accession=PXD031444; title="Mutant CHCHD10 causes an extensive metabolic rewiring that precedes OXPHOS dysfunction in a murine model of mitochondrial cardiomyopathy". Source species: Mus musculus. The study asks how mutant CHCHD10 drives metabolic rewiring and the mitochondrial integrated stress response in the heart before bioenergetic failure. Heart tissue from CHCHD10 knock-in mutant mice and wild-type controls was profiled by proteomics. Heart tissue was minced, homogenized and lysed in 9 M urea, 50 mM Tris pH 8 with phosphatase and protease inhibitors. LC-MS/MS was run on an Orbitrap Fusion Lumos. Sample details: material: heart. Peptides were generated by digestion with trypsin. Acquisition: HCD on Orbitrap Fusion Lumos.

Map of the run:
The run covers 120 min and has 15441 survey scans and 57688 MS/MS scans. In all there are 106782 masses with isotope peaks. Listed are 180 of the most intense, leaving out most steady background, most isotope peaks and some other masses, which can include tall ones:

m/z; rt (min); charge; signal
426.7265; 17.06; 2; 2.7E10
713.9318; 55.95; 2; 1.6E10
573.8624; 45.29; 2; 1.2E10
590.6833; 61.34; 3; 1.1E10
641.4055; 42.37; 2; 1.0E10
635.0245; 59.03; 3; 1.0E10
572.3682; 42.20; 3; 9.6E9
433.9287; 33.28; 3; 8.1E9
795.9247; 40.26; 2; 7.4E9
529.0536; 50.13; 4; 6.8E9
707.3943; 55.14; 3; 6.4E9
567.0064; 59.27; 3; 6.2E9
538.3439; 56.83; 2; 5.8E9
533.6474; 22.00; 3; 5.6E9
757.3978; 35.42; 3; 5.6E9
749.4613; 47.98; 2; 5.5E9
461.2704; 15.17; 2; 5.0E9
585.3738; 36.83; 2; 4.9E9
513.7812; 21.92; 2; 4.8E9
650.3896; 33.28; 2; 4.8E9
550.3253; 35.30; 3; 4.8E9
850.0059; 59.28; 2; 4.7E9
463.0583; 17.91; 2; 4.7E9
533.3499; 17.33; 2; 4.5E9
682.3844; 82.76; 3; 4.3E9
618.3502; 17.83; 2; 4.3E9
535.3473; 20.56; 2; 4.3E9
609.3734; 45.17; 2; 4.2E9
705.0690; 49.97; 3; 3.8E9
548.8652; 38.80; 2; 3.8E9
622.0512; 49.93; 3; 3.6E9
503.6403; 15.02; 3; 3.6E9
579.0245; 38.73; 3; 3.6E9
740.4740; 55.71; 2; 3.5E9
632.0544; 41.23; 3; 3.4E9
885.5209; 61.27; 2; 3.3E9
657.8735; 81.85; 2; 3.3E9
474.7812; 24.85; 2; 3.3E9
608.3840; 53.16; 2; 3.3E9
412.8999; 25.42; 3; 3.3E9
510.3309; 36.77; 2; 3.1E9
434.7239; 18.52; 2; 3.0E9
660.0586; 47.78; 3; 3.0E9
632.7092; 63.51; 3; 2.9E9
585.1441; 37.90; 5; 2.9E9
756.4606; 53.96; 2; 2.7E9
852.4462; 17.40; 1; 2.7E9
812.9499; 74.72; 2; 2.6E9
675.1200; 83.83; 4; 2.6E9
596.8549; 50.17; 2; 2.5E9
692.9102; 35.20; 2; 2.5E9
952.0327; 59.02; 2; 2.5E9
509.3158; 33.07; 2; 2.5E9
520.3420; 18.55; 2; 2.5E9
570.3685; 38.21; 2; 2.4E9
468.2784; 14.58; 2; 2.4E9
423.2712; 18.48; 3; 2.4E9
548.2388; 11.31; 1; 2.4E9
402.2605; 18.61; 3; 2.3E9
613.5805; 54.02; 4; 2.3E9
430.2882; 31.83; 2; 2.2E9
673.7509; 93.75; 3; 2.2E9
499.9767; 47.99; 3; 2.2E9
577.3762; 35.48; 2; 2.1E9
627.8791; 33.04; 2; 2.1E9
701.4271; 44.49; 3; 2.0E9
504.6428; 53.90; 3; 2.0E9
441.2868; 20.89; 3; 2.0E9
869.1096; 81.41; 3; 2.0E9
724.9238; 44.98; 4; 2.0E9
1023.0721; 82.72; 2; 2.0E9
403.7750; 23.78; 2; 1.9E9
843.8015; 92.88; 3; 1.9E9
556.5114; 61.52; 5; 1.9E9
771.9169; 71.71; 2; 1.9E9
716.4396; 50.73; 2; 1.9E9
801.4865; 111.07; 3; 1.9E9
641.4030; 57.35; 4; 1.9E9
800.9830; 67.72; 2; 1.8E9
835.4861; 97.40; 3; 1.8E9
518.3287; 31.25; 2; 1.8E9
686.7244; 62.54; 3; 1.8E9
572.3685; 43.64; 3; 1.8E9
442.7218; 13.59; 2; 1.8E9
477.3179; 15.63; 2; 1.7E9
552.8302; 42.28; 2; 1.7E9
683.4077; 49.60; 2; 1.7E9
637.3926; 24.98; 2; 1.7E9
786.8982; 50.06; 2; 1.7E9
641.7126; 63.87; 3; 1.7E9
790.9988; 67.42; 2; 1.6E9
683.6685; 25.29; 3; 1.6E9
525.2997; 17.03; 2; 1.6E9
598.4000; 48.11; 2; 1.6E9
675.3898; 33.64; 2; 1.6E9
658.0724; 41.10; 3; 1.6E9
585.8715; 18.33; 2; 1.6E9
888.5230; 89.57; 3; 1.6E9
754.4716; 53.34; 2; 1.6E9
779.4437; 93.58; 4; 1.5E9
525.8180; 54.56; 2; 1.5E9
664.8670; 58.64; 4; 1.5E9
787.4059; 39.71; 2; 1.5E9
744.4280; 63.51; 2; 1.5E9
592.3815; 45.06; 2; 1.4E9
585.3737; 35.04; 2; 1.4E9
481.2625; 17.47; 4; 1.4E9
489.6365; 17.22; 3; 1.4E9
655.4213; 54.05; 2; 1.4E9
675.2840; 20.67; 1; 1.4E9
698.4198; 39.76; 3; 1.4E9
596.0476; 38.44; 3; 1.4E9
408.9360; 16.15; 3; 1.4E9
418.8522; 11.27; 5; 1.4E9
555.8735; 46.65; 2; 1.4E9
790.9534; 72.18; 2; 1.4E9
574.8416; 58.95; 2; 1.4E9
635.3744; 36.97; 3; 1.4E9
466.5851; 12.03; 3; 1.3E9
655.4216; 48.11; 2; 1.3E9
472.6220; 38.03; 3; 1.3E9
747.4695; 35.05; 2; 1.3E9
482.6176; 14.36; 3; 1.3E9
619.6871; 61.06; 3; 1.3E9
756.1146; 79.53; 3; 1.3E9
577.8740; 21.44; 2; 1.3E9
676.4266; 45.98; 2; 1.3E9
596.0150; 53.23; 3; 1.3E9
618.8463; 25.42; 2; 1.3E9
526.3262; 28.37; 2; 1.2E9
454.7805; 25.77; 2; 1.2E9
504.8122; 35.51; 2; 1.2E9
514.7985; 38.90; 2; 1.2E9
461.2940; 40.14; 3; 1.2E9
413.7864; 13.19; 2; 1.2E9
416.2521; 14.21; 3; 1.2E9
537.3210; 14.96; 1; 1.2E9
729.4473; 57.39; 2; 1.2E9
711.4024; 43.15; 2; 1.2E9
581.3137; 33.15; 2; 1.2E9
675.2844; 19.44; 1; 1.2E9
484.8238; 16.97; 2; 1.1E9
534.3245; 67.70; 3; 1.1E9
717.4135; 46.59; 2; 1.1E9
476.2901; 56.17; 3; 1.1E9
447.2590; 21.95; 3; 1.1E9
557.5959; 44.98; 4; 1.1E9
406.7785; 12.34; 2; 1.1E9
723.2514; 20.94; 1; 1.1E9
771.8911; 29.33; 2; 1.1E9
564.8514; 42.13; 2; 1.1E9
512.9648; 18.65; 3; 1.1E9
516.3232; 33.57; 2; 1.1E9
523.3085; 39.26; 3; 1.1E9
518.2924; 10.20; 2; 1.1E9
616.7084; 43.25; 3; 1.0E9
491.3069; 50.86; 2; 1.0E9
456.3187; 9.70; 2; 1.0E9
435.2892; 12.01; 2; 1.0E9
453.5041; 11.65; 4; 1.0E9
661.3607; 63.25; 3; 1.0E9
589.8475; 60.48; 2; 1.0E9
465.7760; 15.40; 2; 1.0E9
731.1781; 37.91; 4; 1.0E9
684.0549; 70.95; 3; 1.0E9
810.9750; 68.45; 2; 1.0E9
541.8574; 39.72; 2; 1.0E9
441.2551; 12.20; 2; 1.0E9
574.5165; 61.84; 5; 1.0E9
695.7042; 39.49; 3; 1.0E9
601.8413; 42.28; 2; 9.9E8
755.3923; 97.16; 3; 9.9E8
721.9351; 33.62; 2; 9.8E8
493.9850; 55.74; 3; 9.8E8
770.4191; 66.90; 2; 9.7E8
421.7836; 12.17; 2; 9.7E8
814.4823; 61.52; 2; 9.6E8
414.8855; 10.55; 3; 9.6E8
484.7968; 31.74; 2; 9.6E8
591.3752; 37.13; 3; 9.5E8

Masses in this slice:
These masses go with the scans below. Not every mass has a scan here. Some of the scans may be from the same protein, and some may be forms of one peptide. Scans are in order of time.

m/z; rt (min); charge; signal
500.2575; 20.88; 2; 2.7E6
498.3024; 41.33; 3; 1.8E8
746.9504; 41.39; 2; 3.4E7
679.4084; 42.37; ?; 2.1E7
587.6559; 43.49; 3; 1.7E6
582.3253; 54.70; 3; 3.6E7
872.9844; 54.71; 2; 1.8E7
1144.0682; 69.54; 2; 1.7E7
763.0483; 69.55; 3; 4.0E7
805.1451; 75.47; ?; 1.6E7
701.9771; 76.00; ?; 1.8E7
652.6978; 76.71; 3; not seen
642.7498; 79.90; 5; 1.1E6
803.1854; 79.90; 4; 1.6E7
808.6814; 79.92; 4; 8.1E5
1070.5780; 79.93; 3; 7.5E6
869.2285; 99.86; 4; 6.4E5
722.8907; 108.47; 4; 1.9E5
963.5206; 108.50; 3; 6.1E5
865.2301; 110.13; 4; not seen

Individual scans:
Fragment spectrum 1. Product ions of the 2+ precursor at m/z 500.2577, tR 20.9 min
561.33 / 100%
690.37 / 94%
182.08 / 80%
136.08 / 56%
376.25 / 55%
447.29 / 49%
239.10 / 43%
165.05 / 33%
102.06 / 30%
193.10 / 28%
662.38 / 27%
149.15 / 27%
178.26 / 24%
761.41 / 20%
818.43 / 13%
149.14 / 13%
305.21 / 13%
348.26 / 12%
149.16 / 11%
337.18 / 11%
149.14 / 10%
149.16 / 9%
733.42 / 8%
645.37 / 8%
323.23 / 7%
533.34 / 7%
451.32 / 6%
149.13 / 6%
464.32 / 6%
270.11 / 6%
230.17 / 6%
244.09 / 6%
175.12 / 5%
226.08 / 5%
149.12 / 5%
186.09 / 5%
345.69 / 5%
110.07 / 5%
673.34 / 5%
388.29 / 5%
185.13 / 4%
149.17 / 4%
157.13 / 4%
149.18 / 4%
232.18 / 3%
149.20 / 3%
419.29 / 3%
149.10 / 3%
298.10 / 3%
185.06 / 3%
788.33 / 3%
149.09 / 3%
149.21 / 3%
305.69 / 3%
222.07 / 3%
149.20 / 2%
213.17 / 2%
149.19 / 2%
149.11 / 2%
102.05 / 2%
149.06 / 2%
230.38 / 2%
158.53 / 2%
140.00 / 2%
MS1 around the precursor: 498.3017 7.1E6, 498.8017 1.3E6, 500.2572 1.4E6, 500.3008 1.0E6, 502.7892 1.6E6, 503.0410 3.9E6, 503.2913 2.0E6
Proposed peptides:
1. [TMTpro]-AANEAGY, probability 0.98
From: 3-ketoacyl-CoA thiolase, mitochondrial (Acaa2, Q8BWT1)
What each peak is: 102.06: imm(E), 136.08: imm(Y), 182.08: y1, 186.09: int AN, 226.08: int NE-H2O, 239.10: y2, 244.09: int NE, 305.21: cleaved tag, 348.26: a1, 376.25: b1, 419.29: a2, 447.29: b2, 533.34: a3, 561.33: b3, 662.38: a4, 673.34: b4-NH3, 690.37: b4, 733.42: a5, 761.41: b5, 818.43: b6

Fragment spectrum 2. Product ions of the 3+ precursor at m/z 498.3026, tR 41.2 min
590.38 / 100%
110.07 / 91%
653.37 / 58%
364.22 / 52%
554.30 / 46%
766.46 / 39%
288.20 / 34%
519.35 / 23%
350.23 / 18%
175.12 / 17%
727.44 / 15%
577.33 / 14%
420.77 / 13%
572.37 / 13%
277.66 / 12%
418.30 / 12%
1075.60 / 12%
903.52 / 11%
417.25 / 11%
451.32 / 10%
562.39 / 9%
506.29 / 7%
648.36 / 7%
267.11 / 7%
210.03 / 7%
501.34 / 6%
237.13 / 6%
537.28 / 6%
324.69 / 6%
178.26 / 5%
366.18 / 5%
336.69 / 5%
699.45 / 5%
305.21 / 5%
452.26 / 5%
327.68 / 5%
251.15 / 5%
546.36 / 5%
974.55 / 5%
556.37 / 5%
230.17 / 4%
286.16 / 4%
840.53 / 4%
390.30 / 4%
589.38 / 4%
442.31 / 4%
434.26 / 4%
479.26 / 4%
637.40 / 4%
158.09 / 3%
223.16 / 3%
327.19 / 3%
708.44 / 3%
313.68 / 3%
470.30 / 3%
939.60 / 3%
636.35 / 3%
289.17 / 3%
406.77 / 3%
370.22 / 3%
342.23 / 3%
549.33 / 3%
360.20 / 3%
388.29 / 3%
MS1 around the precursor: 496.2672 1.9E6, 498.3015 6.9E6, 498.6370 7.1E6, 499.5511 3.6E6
Proposed peptides:
1. [TMTpro]-ITAHLVHELR, probability 0.99
From: 3-ketoacyl-CoA thiolase, mitochondrial (Acaa2, Q8BWT1)
What each peak is: 110.07: imm(H), 158.09: y1-NH3, 175.12: y1, 223.16: int HL-CO, 237.13: int VH, 251.15: int HL, 267.11: int HE, 277.66: y4(2+), 288.20: y2, 305.21: cleaved tag, 327.19: y5(2+), 364.22: b4(2+), 366.18: int VHE, 390.30: a1, 417.25: y3, 418.30: b1, 420.77: b5(2+), 452.26: y7(2+), 470.30: b6(2+), 479.26: int LVHE, 501.34: b2-H2O, 519.35: b2, 537.28: y4-NH3, 554.30: y4, 562.39: a3, 572.37: b3-H2O, 590.38: b3, 636.35: y5-NH3, 653.37: y5, 699.45: a4, 727.44: b4, 766.46: y6, 840.53: b5, 903.52: y7, 939.60: b6, 974.55: y8, 1075.60: y9

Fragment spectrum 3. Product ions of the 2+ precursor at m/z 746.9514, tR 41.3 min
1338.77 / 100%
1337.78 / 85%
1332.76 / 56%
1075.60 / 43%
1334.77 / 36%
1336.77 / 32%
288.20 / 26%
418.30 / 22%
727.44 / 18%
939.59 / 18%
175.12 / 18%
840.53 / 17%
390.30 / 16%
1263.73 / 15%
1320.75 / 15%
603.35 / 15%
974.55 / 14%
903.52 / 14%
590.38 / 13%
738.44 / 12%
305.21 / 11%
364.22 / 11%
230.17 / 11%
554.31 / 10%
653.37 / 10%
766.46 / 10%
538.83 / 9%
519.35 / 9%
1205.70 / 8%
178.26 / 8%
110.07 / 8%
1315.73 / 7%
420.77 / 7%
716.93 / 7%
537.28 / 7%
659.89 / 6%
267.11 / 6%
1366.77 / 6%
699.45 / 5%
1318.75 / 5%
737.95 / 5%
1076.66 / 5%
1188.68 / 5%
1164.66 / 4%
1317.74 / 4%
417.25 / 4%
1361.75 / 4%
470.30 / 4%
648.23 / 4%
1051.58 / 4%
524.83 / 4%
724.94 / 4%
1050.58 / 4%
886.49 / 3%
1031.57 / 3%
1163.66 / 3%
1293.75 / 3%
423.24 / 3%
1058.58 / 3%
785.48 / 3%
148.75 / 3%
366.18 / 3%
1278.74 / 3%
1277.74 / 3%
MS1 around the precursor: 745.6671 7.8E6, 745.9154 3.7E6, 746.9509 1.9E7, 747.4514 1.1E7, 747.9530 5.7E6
The same neutral mass as scan 2, at another charge and at about the same time. Shared peaks include that scan's y2, y3, y4, y5, y6, y7, y8 and y9.
Proposed peptides:
1. [TMTpro]-ITAHLVHELR, probability 0.99
From: 3-ketoacyl-CoA thiolase, mitochondrial (Acaa2, Q8BWT1)
What each peak is: 110.07: imm(H), 175.12: y1, 267.11: int HE, 288.20: y2, 305.21: cleaved tag, 366.18: int VHE, 390.30: a1, 417.25: y3, 418.30: b1, 420.77: b5(2+), 423.24: int TAHL, 470.30: b6(2+), 519.35: b2, 537.28: y4-NH3, 538.83: b7(2+), 554.31: y4, 590.38: b3, 603.35: b8(2+), 653.37: y5, 659.89: b9(2+), 699.45: a4, 727.44: b4, 737.95: parent-H2O(2+), 738.44: parent-NH3(2+), 766.46: y6, 840.53: b5, 886.49: y7-NH3, 903.52: y7, 939.59: b6, 974.55: y8, 1058.58: y9-NH3, 1075.60: y9, 1076.66: b7, 1205.70: b8

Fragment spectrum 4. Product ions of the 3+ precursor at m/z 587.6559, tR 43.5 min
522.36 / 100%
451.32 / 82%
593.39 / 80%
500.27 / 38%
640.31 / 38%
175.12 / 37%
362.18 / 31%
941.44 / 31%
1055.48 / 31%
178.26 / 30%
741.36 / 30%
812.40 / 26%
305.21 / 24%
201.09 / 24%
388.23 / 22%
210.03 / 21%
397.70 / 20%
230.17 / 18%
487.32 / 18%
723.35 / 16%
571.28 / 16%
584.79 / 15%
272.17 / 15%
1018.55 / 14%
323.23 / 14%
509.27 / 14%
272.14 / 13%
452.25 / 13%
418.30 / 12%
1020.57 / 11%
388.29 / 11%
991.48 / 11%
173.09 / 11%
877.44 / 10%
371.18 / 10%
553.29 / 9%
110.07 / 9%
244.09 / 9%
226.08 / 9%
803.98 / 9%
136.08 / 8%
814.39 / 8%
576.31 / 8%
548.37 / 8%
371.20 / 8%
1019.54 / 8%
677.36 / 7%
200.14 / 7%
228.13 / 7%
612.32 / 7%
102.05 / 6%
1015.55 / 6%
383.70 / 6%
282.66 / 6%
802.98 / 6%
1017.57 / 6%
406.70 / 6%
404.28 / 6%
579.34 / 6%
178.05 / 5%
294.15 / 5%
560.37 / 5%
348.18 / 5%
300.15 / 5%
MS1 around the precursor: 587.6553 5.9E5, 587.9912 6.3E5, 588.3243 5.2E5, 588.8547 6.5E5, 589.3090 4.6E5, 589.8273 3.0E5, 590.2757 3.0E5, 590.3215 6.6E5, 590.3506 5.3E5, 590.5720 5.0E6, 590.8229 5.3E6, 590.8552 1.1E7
Proposed peptides:
1. [TMTpro]-M[Oxidation]GMTAENLAAK[TMTpro], probability 0.99
From: 3-ketoacyl-CoA thiolase, mitochondrial (Acaa2, Q8BWT1)
What each peak is: 102.05: imm(E), 173.09: int TA, 200.14: int NL-CO, 201.09: int AE, 226.08: int EN-H2O, 228.13: int NL, 244.09: int EN, 305.21: cleaved tag, 451.32: y1, 452.25: b1, 509.27: b2, 522.36: y2, 576.31: b3-CH4SO, 593.39: y3, 612.32: a3, 640.31: b3, 677.36: b4-CH4SO, 723.35: b4-H2O, 741.36: b4, 812.40: b5, 877.44: b6-CH4SO, 941.44: b6, 991.48: b7-CH4SO, 1055.48: b7

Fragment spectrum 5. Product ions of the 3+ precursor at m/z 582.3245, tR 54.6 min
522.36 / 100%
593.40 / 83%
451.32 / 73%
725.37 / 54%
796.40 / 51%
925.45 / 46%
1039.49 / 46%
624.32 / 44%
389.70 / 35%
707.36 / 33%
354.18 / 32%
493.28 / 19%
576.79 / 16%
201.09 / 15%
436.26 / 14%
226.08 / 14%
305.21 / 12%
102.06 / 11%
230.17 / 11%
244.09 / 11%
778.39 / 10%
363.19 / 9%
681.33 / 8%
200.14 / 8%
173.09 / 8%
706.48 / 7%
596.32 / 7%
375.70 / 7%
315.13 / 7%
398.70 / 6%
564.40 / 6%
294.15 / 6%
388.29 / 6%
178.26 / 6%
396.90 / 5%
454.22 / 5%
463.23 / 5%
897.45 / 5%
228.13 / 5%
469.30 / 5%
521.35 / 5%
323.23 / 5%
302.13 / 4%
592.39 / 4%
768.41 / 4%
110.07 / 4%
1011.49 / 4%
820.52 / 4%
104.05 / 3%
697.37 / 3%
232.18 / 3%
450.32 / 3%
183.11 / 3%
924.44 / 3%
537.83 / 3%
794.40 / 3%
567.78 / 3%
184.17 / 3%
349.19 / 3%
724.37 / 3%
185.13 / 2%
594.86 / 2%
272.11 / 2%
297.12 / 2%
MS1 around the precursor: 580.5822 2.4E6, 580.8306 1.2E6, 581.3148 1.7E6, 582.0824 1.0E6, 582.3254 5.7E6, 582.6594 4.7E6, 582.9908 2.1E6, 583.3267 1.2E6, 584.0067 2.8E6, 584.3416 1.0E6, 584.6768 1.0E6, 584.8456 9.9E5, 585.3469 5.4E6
Against scan 4, the neutral mass is about 15.99 Da lighter. Shared peaks include that scan's y1, y2 and y3. Shifted by that mass: that scan's b1 to 436.26, b2 to 493.28, b3 to 624.32, b4 to 725.37, b5 to 796.40.
Proposed peptides:
1. [TMTpro]-MGMTAENLAAK[TMTpro], probability 0.99
From: 3-ketoacyl-CoA thiolase, mitochondrial (Acaa2, Q8BWT1)
What each peak is: 102.06: imm(E), 104.05: imm(M), 173.09: int TA, 185.13: int LA, 200.14: int NL-CO, 201.09: int AE, 226.08: int EN-H2O, 228.13: int NL, 244.09: int EN, 297.12: int AEN-H2O, 302.13: int TAE, 305.21: cleaved tag, 315.13: int AEN, 436.26: b1, 451.32: y1, 493.28: b2, 522.36: y2, 593.40: y3, 596.32: a3, 624.32: b3, 697.37: a4, 706.48: y4, 707.36: b4-H2O, 725.37: b4, 768.41: a5, 778.39: b5-H2O, 796.40: b5, 820.52: y5, 897.45: a6, 925.45: b6, 1011.49: a7, 1039.49: b7

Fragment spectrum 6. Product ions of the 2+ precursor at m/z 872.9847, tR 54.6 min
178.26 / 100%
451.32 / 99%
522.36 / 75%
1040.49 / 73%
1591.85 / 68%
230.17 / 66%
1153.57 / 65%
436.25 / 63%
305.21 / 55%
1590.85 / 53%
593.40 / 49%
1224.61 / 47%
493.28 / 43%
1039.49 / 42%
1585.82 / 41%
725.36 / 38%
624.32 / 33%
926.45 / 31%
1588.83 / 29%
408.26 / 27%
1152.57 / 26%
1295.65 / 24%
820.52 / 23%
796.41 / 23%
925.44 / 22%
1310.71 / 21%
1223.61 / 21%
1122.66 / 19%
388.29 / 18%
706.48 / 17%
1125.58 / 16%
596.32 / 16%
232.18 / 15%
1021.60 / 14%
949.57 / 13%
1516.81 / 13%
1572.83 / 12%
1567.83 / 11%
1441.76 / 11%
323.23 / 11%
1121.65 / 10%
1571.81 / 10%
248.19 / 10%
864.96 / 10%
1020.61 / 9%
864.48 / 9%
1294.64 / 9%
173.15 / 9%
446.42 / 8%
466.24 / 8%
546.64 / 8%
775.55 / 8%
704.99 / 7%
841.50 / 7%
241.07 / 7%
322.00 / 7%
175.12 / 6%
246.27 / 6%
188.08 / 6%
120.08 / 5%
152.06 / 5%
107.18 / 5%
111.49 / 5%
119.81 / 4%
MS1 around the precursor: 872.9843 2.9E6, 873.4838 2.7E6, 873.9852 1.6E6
The same neutral mass as scan 5, at another charge and at about the same time. Shared peaks include scan 5's b5, b6, b7, y1, y2, y3, y4 and y5.
Proposed peptides:
1. [TMTpro]-MGMTAENLAAK[TMTpro], probability 0.99
From: 3-ketoacyl-CoA thiolase, mitochondrial (Acaa2, Q8BWT1)
What each peak is: 305.21: cleaved tag, 408.26: a1, 436.25: b1, 451.32: y1, 493.28: b2, 522.36: y2, 593.40: y3, 596.32: a3, 624.32: b3, 706.48: y4, 725.36: b4, 796.41: b5, 820.52: y5, 925.44: b6, 949.57: y6, 1020.61: y7, 1039.49: b7, 1121.65: y8, 1152.57: b8, 1223.61: b9, 1294.64: b10

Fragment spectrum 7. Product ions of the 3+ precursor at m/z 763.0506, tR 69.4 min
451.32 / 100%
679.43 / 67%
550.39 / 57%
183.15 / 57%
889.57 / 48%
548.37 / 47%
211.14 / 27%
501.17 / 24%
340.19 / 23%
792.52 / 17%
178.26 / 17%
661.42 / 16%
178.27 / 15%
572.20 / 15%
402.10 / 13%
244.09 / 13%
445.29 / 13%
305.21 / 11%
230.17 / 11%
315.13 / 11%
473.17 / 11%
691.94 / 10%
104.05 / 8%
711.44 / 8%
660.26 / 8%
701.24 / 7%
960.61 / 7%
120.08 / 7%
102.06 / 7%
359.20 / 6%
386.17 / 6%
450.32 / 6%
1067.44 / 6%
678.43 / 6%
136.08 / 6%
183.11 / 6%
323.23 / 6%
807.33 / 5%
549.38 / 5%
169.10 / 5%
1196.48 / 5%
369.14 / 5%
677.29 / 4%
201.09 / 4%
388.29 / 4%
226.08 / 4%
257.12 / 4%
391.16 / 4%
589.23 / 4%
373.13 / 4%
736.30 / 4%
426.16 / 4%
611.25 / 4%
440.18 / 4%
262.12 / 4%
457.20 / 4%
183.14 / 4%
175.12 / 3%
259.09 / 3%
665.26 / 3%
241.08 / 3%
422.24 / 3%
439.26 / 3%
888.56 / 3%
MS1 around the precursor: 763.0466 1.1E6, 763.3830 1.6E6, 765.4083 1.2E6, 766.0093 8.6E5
Proposed peptides:
1. AANEAGYFNEEMAPIEVK[TMTpro], probability 0.99
From: 3-ketoacyl-CoA thiolase, mitochondrial (Acaa2, Q8BWT1)
What each peak is: 102.06: imm(E), 104.05: imm(M), 120.08: imm(F), 136.08: imm(Y), 169.10: int AP, 183.15: int PI-CO, 201.09: int EA, 211.14: int PI, 226.08: int NE-H2O, 241.08: int EE-H2O, 244.09: int NE, 257.12: b3, 259.09: int EE, 262.12: int FN, 305.21: cleaved tag, 315.13: int ANE, 340.19: int PIE, 369.14: b4-NH3, 373.13: int NEE, 386.17: b4, 391.16: int FNE, 439.26: int PIEV, 440.18: b5-NH3, 445.29: y5(2+), 451.32: y1, 457.20: b5, 550.39: y2, 660.26: b7-NH3, 661.42: y3-H2O, 677.29: b7, 679.43: y3, 792.52: y4, 807.33: b8-NH3, 889.57: y5, 960.61: y6, 1067.44: b10, 1196.48: b11

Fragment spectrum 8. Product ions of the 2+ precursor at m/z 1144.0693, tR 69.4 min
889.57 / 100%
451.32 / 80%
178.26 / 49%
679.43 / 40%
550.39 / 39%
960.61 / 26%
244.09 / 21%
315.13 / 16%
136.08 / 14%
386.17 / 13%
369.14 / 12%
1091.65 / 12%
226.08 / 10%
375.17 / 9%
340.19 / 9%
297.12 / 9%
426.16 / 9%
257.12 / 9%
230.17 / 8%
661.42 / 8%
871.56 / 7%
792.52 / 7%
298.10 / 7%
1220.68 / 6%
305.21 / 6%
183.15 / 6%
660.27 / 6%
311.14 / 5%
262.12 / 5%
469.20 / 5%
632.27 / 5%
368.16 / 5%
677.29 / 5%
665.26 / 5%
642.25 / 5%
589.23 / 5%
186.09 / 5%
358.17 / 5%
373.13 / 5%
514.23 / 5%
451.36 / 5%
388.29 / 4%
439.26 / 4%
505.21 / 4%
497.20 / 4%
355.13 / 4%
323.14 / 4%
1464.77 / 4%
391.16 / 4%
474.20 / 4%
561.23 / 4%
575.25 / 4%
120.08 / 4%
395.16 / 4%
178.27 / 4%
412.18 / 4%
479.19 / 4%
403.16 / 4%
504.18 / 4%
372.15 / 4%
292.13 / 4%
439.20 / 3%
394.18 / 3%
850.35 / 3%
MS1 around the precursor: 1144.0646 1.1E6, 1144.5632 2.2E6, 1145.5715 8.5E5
The same neutral mass as scan 7, in a different charge state and at about the same time. The peaks in common include scan 7's b4, b7, y1, y2, y3, y4, y5 and y6.
Proposed peptides:
1. AANEAGYFNEEMAPIEVK[TMTpro], probability 0.99
From: 3-ketoacyl-CoA thiolase, mitochondrial (Acaa2, Q8BWT1)
What each peak is: 120.08: imm(F), 136.08: imm(Y), 186.09: int AN, 226.08: int NE-H2O, 244.09: int NE, 257.12: b3, 262.12: int FN, 292.13: int AGY, 297.12: int ANE-H2O, 305.21: cleaved tag, 311.14: int YF, 315.13: int ANE, 340.19: int PIE, 358.17: a4, 368.16: b4-H2O, 369.14: b4-NH3, 372.15: int NEAG, 386.17: b4, 391.16: int FNE, 439.20: b5-H2O, 439.26: int PIEV, 451.32: y1, 497.20: b6-NH3, 504.18: int NEEM, 514.23: b6, 550.39: y2, 660.27: b7-NH3, 661.42: y3-H2O, 677.29: b7, 679.43: y3, 792.52: y4, 871.56: y5-H2O, 889.57: y5, 960.61: y6, 1091.65: y7, 1220.68: y8

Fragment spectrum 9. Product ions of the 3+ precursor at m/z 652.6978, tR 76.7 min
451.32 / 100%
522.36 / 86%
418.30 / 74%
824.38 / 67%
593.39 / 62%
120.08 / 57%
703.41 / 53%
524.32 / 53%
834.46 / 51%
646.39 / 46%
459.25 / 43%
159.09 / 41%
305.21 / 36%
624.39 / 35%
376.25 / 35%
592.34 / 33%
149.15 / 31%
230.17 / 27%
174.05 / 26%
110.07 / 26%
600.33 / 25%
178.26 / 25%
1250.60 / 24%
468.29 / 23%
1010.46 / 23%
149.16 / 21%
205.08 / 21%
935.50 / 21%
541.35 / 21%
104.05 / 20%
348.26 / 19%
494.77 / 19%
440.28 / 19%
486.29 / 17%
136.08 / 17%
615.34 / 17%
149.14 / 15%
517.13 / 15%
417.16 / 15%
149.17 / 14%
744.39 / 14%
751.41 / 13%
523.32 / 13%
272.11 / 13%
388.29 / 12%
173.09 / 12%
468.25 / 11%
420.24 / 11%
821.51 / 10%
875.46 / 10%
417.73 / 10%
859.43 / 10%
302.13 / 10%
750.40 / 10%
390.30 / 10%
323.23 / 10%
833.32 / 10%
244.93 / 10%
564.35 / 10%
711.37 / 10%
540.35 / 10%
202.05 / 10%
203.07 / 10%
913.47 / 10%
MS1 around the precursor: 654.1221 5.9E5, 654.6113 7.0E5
Against scan 6, the neutral mass is about 211.12 Da heavier. Shared peaks include scan 6's y1, y2 and y3. Shifted by that mass: that scan's b7 to 1250.60 (b9 here).
Proposed peptides:
1. [TMTpro]-LPMGMTAEN[Deamidated]LAAK[TMTpro], probability 0.99
From: 3-ketoacyl-CoA thiolase, mitochondrial (Acaa2, Q8BWT1)
What each peak is: 104.05: imm(M), 302.13: int TAE, 305.21: cleaved tag, 390.30: a1, 417.16: int PMGM, 418.30: b1, 451.32: y1, 522.36: y2, 593.39: y3, 646.39: b3, 703.41: b4, 821.51: y5, 834.46: b5, 935.50: b6, 1250.60: b9

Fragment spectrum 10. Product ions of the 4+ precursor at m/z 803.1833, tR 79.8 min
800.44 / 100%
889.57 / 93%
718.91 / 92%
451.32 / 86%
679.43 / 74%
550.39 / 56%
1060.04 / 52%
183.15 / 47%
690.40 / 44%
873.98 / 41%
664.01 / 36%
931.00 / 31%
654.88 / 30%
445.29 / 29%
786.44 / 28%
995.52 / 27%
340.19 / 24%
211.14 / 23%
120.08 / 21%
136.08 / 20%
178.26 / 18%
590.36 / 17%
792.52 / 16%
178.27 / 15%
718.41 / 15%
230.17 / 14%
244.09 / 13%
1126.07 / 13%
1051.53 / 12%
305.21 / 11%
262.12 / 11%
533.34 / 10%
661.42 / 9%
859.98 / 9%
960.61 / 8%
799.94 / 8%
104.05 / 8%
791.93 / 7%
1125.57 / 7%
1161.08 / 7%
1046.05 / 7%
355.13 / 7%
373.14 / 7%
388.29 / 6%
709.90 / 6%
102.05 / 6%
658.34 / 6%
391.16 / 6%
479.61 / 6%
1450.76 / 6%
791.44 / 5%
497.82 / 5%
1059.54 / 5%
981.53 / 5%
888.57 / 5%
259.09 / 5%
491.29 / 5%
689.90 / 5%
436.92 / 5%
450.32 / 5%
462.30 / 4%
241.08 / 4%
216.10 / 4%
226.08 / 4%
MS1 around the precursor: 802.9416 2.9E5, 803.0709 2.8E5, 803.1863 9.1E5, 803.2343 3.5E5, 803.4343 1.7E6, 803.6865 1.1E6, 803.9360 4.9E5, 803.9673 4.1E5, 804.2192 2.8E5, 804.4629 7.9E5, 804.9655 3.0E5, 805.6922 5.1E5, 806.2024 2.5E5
Relative to scan 7, the neutral mass is about 922.57 Da heavier. The peaks in common include scan 7's y1, y2, y3, y4, y5, y5(2+) and y6.
Proposed peptides:
1. [TMTpro]-WK[TMTpro]AANEAGYFNEEMAPIEVK[TMTpro], probability 0.99
From: 3-ketoacyl-CoA thiolase, mitochondrial (Acaa2, Q8BWT1)
What each peak is: 102.05: imm(E), 104.05: imm(M), 120.08: imm(F), 136.08: imm(Y), 183.15: int PI-CO, 211.14: int PI, 216.10: int NE-CO, 226.08: int NE-H2O, 241.08: int EE-H2O, 244.09: int NE, 259.09: int EE, 262.12: int FN, 305.21: cleaved tag, 340.19: int PIE, 355.13: int NEE-H2O, 373.14: int NEE, 391.16: int FNE, 445.29: y5(2+), 451.32: y1, 462.30: b2(2+), 491.29: b1, 497.82: b3(2+), 533.34: b4(2+), 550.39: y2, 590.36: b5(2+), 654.88: b6(2+), 661.42: y3-H2O, 679.43: y3, 690.40: b7(2+), 709.90: b8-H2O(2+), 718.91: b8(2+), 791.44: b9-H2O(2+), 791.93: b9-NH3(2+), 792.52: y4, 800.44: b9(2+), 873.98: b10(2+), 889.57: y5, 931.00: b11(2+), 960.61: y6, 995.52: b12(2+), 1051.53: b13-NH3(2+), 1060.04: b13(2+), 1125.57: b14(2+), 1126.07: b14(2+) 13C, 1161.08: b15(2+)

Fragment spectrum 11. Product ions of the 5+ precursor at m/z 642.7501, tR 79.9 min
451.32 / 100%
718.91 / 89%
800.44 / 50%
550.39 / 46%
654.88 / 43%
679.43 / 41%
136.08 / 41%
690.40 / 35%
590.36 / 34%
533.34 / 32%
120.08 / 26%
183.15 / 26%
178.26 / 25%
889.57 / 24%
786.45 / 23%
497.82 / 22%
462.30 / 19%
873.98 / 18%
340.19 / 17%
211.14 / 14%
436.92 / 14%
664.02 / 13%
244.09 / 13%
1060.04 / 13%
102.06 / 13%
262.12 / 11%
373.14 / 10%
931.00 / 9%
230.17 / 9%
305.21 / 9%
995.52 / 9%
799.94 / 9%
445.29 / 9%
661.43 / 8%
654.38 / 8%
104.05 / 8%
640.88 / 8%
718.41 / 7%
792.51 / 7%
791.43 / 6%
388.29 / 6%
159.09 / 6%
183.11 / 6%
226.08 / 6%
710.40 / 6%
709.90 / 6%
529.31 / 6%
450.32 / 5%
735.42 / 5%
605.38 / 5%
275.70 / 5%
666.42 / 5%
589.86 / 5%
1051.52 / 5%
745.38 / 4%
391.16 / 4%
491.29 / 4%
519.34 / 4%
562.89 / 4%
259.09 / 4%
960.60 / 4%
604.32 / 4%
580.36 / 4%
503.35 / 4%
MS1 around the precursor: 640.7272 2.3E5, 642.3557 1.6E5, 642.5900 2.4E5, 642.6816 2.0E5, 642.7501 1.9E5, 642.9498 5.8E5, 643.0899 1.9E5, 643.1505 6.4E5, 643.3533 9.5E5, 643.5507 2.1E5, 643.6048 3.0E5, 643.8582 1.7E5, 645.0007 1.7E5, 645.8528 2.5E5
Same neutral mass as scan 10, at another charge and at about the same time. Shared peaks include that scan's b13(2+), y1, y2, y3, y4, y5, y5(2+) and y6.
Proposed peptides:
1. [TMTpro]-WK[TMTpro]AANEAGYFNEEMAPIEVK[TMTpro], probability 0.99
From: 3-ketoacyl-CoA thiolase, mitochondrial (Acaa2, Q8BWT1)
What each peak is: 102.06: imm(E), 104.05: imm(M), 120.08: imm(F), 136.08: imm(Y), 159.09: imm(W), 183.15: int PI-CO, 211.14: int PI, 226.08: int NE-H2O, 244.09: int NE, 259.09: int EE, 262.12: int FN, 275.70: y2(2+), 305.21: cleaved tag, 340.19: int PIE, 373.14: int NEE, 391.16: int FNE, 445.29: y5(2+), 451.32: y1, 462.30: b2(2+), 491.29: b1, 497.82: b3(2+), 533.34: b4(2+), 550.39: y2, 590.36: b5(2+), 654.88: b6(2+), 661.43: y3-H2O, 679.43: y3, 690.40: b7(2+), 709.90: b8-H2O(2+), 710.40: b8-NH3(2+), 718.91: b8(2+), 791.43: b9-H2O(2+), 792.51: y4, 800.44: b9(2+), 873.98: b10(2+), 889.57: y5, 931.00: b11(2+), 960.60: y6, 995.52: b12(2+), 1051.52: b13-NH3(2+), 1060.04: b13(2+)

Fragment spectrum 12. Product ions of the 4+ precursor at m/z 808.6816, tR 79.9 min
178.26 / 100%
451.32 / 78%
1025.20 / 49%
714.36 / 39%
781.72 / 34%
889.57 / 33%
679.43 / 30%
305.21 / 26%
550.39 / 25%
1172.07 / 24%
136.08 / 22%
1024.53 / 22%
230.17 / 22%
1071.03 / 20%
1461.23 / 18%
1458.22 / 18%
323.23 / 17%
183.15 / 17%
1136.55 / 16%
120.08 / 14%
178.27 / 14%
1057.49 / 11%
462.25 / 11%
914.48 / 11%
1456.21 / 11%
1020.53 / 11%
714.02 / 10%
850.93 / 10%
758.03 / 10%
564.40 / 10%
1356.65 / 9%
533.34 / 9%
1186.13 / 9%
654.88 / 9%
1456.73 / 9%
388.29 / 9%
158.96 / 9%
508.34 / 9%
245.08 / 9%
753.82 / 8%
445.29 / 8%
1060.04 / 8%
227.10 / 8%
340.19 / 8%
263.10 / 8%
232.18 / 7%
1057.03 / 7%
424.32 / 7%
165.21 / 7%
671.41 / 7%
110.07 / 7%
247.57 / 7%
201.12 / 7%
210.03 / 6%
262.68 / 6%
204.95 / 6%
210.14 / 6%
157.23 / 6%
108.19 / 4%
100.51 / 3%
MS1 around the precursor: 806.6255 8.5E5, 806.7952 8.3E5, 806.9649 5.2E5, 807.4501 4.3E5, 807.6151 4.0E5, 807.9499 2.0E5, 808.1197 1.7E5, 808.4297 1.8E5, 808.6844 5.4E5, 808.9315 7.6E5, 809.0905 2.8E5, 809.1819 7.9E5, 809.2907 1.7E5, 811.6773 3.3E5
Proposed peptides:
1. [TMTpro]-WK[TMTpro]AANEAGYFNEEMAPIEVK[TMTpro] with a sodium ion in place of a proton (+21.982 Da); the site is not settled, probability 0.40
From: 3-ketoacyl-CoA thiolase, mitochondrial (Acaa2, Q8BWT1), if the peptide is right
What each peak is: 120.08: imm(F), 136.08: imm(Y), 305.21: cleaved tag, 340.19: int PIE, 445.29: y5(2+), 451.32: y1, 533.34: b4(2+), 550.39: y2, 654.88: b6(2+), 679.43: y3, 889.57: y5, 914.48: y19(3+), 1071.03: b13(2+), 1136.55: b14(2+), 1172.07: b15(2+)

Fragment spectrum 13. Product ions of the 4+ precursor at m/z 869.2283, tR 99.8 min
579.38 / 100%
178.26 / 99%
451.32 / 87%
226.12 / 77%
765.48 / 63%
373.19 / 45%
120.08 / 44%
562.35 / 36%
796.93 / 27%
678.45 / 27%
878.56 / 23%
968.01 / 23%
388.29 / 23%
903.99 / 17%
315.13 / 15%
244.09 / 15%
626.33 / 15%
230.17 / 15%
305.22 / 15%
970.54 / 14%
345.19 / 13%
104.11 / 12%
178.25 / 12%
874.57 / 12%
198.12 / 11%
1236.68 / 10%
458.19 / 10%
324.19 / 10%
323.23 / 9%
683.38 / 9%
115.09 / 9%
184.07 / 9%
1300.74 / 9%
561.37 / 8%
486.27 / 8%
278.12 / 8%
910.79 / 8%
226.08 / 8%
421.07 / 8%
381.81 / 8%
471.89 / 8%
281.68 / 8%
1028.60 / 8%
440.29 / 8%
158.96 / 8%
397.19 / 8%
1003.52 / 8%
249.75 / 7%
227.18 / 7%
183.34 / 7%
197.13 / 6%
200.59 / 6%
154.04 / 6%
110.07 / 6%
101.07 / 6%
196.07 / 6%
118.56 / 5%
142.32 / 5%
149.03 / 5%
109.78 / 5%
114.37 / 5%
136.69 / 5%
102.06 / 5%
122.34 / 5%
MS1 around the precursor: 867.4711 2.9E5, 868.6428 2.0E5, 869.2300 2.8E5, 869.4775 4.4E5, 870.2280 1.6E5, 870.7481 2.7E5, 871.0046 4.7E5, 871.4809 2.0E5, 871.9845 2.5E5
Proposed peptides:
1. AGLSLK[TMTpro]DM[Oxidation]DLIDVNEAFAPQFLSVQK[TMTpro], probability 0.90
From: 3-ketoacyl-CoA thiolase, mitochondrial (Acaa2, Q8BWT1)
What each peak is: 101.07: a2, 102.06: imm(E), 120.08: imm(F), 198.12: int PQ-CO, 226.08: int NE-H2O, 226.12: int PQ, 227.18: int LI, 244.09: int NE, 281.68: y2-NH3(2+), 305.22: cleaved tag, 315.13: int NEA, 373.19: int PQF, 451.32: y1, 458.19: int DVNE, 486.27: int PQFL, 561.37: y2-H2O, 562.35: y2-NH3, 579.38: y2, 626.33: b9(2+), 678.45: y3, 765.48: y4, 796.93: b12(2+), 874.57: b6, 878.56: y5, 968.01: b15(2+), 1003.52: b16(2+), 1300.74: b10-CH4SO

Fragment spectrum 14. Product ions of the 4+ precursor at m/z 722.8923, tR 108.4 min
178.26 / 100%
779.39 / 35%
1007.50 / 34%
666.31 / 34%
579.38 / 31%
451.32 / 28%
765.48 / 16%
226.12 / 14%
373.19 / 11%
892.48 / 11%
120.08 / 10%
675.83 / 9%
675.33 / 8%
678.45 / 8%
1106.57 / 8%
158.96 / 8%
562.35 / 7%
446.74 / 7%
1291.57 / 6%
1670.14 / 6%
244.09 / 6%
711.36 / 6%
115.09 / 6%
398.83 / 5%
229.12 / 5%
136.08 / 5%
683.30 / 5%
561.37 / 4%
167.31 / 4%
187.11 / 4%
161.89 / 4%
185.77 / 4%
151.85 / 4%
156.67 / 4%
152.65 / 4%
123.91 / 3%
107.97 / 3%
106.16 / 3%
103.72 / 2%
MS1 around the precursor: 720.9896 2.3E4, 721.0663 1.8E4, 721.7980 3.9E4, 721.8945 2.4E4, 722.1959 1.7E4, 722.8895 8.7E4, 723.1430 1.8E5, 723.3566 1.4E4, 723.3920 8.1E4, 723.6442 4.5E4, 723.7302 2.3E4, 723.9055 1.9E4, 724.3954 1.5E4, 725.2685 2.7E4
Against scan 13, this peptide measures about 585.34 Da lighter. The peaks in common include scan 13's y1, y2, y3 and y4.
Proposed peptides:
1. [TMTpro]-DMDLIDVNEAFAPQFLSVQK[TMTpro], probability 0.90
From: 3-ketoacyl-CoA thiolase, mitochondrial (Acaa2, Q8BWT1)
What each peak is: 120.08: imm(F), 187.11: int SV, 226.12: int PQ, 229.12: int DL, 244.09: int NE, 373.19: int PQF, 451.32: y1, 561.37: y2-H2O, 562.35: y2-NH3, 579.38: y2, 666.31: b3, 678.45: y3, 765.48: y4, 779.39: b4, 892.48: b5, 1007.50: b6, 1106.57: b7

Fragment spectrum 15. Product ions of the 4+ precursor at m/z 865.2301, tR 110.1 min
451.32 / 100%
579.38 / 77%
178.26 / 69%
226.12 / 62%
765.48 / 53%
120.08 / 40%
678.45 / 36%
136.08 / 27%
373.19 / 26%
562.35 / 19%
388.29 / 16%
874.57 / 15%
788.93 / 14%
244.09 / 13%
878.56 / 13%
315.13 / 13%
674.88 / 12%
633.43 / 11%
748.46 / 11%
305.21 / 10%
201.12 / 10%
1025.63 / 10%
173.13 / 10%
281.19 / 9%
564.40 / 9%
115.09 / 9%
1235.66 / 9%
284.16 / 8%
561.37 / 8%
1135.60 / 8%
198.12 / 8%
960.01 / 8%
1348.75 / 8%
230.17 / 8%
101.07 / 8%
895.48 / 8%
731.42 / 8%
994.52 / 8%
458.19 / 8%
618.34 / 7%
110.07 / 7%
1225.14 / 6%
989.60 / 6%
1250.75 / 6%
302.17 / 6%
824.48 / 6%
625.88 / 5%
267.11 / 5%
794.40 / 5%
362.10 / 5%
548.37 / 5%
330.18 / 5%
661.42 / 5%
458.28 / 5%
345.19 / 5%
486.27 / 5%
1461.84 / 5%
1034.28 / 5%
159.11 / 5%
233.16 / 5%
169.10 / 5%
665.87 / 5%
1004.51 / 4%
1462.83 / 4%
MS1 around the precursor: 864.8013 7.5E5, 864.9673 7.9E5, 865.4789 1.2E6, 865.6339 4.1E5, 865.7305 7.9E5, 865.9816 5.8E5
Against scan 13, this peptide measures about 15.99 Da lighter. Recurring here: that scan's b6, y1, y2, y3, y4 and y5. Shifted by that mass, divided by the ion's charge: scan 13's b9(2+) to 618.34, b12(2+) to 788.93, b15(2+) to 960.01.
Proposed peptides:
1. AGLSLK[TMTpro]DMDLIDVNEAFAPQFLSVQK[TMTpro], probability 0.99
From: 3-ketoacyl-CoA thiolase, mitochondrial (Acaa2, Q8BWT1)
What each peak is: 101.07: a2, 120.08: imm(F), 169.10: int AP, 173.13: int LS-CO, 198.12: int PQ-CO, 201.12: int LS, 226.12: int PQ, 244.09: int NE, 305.21: cleaved tag, 315.13: int NEA, 362.10: int DMD, 373.19: int PQF, 451.32: y1, 458.19: int DVNE, 486.27: int PQFL, 561.37: y2-H2O, 562.35: y2-NH3, 579.38: y2, 618.34: b9(2+), 625.88: y8(2+), 633.43: int SLK[TMTpro], 661.42: y3-NH3, 665.87: b10-H2O(2+), 674.88: b10(2+), 678.45: y3, 731.42: b11(2+), 748.46: y4-NH3, 765.48: y4, 788.93: b12(2+), 794.40: int K[TMTpro]DMD, 874.57: b6, 878.56: y5, 895.48: b14(2+), 960.01: b15(2+), 989.60: b7, 1025.63: y6, 1235.66: b9, 1250.75: y8, 1348.75: b10, 1461.84: b11

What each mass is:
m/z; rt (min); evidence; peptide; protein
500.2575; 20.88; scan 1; [TMTpro]-AANEAGY; Acaa2
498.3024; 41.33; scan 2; [TMTpro]-ITAHLVHELR; Acaa2
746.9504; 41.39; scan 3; [TMTpro]-ITAHLVHELR; Acaa2
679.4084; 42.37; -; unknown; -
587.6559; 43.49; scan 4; [TMTpro]-M[Oxidation]GMTAENLAAK[TMTpro]; Acaa2
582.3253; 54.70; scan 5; [TMTpro]-MGMTAENLAAK[TMTpro]; Acaa2
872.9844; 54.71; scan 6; [TMTpro]-MGMTAENLAAK[TMTpro]; Acaa2
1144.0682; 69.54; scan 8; AANEAGYFNEEMAPIEVK[TMTpro]; Acaa2
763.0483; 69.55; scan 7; AANEAGYFNEEMAPIEVK[TMTpro]; Acaa2
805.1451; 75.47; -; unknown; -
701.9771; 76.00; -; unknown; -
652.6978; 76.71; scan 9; [TMTpro]-LPMGMTAEN[Deamidated]LAAK[TMTpro]; Acaa2
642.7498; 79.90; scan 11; [TMTpro]-WK[TMTpro]AANEAGYFNEEMAPIEVK[TMTpro]; Acaa2
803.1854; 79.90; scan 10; [TMTpro]-WK[TMTpro]AANEAGYFNEEMAPIEVK[TMTpro]; Acaa2
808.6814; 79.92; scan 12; [TMTpro]-WK[TMTpro]AANEAGYFNEEMAPIEVK[TMTpro], carrying a sodium ion in place of a proton (+21.982 Da) at an undetermined site (only a guess); Acaa2, if the peptide is right
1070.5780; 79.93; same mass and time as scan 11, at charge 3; [TMTpro]-WK[TMTpro]AANEAGYFNEEMAPIEVK[TMTpro]; Acaa2
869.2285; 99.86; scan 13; AGLSLK[TMTpro]DM[Oxidation]DLIDVNEAFAPQFLSVQK[TMTpro]; Acaa2
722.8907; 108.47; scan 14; [TMTpro]-DMDLIDVNEAFAPQFLSVQK[TMTpro]; Acaa2
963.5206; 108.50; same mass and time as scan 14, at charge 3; [TMTpro]-DMDLIDVNEAFAPQFLSVQK[TMTpro]; Acaa2
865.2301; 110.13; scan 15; AGLSLK[TMTpro]DMDLIDVNEAFAPQFLSVQK[TMTpro]; Acaa2

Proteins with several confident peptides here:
- Scans 1, 2, 3, 4, 5, 6, 7, 8, 9, 10, 11, 13, 14 and 15: 8 peptides of 3-ketoacyl-CoA thiolase, mitochondrial (Acaa2, Q8BWT1). These scans cover residues 159-171, 190-209, 307-332 and 361-370 of its 397 residues. Scan 12 may belong here too.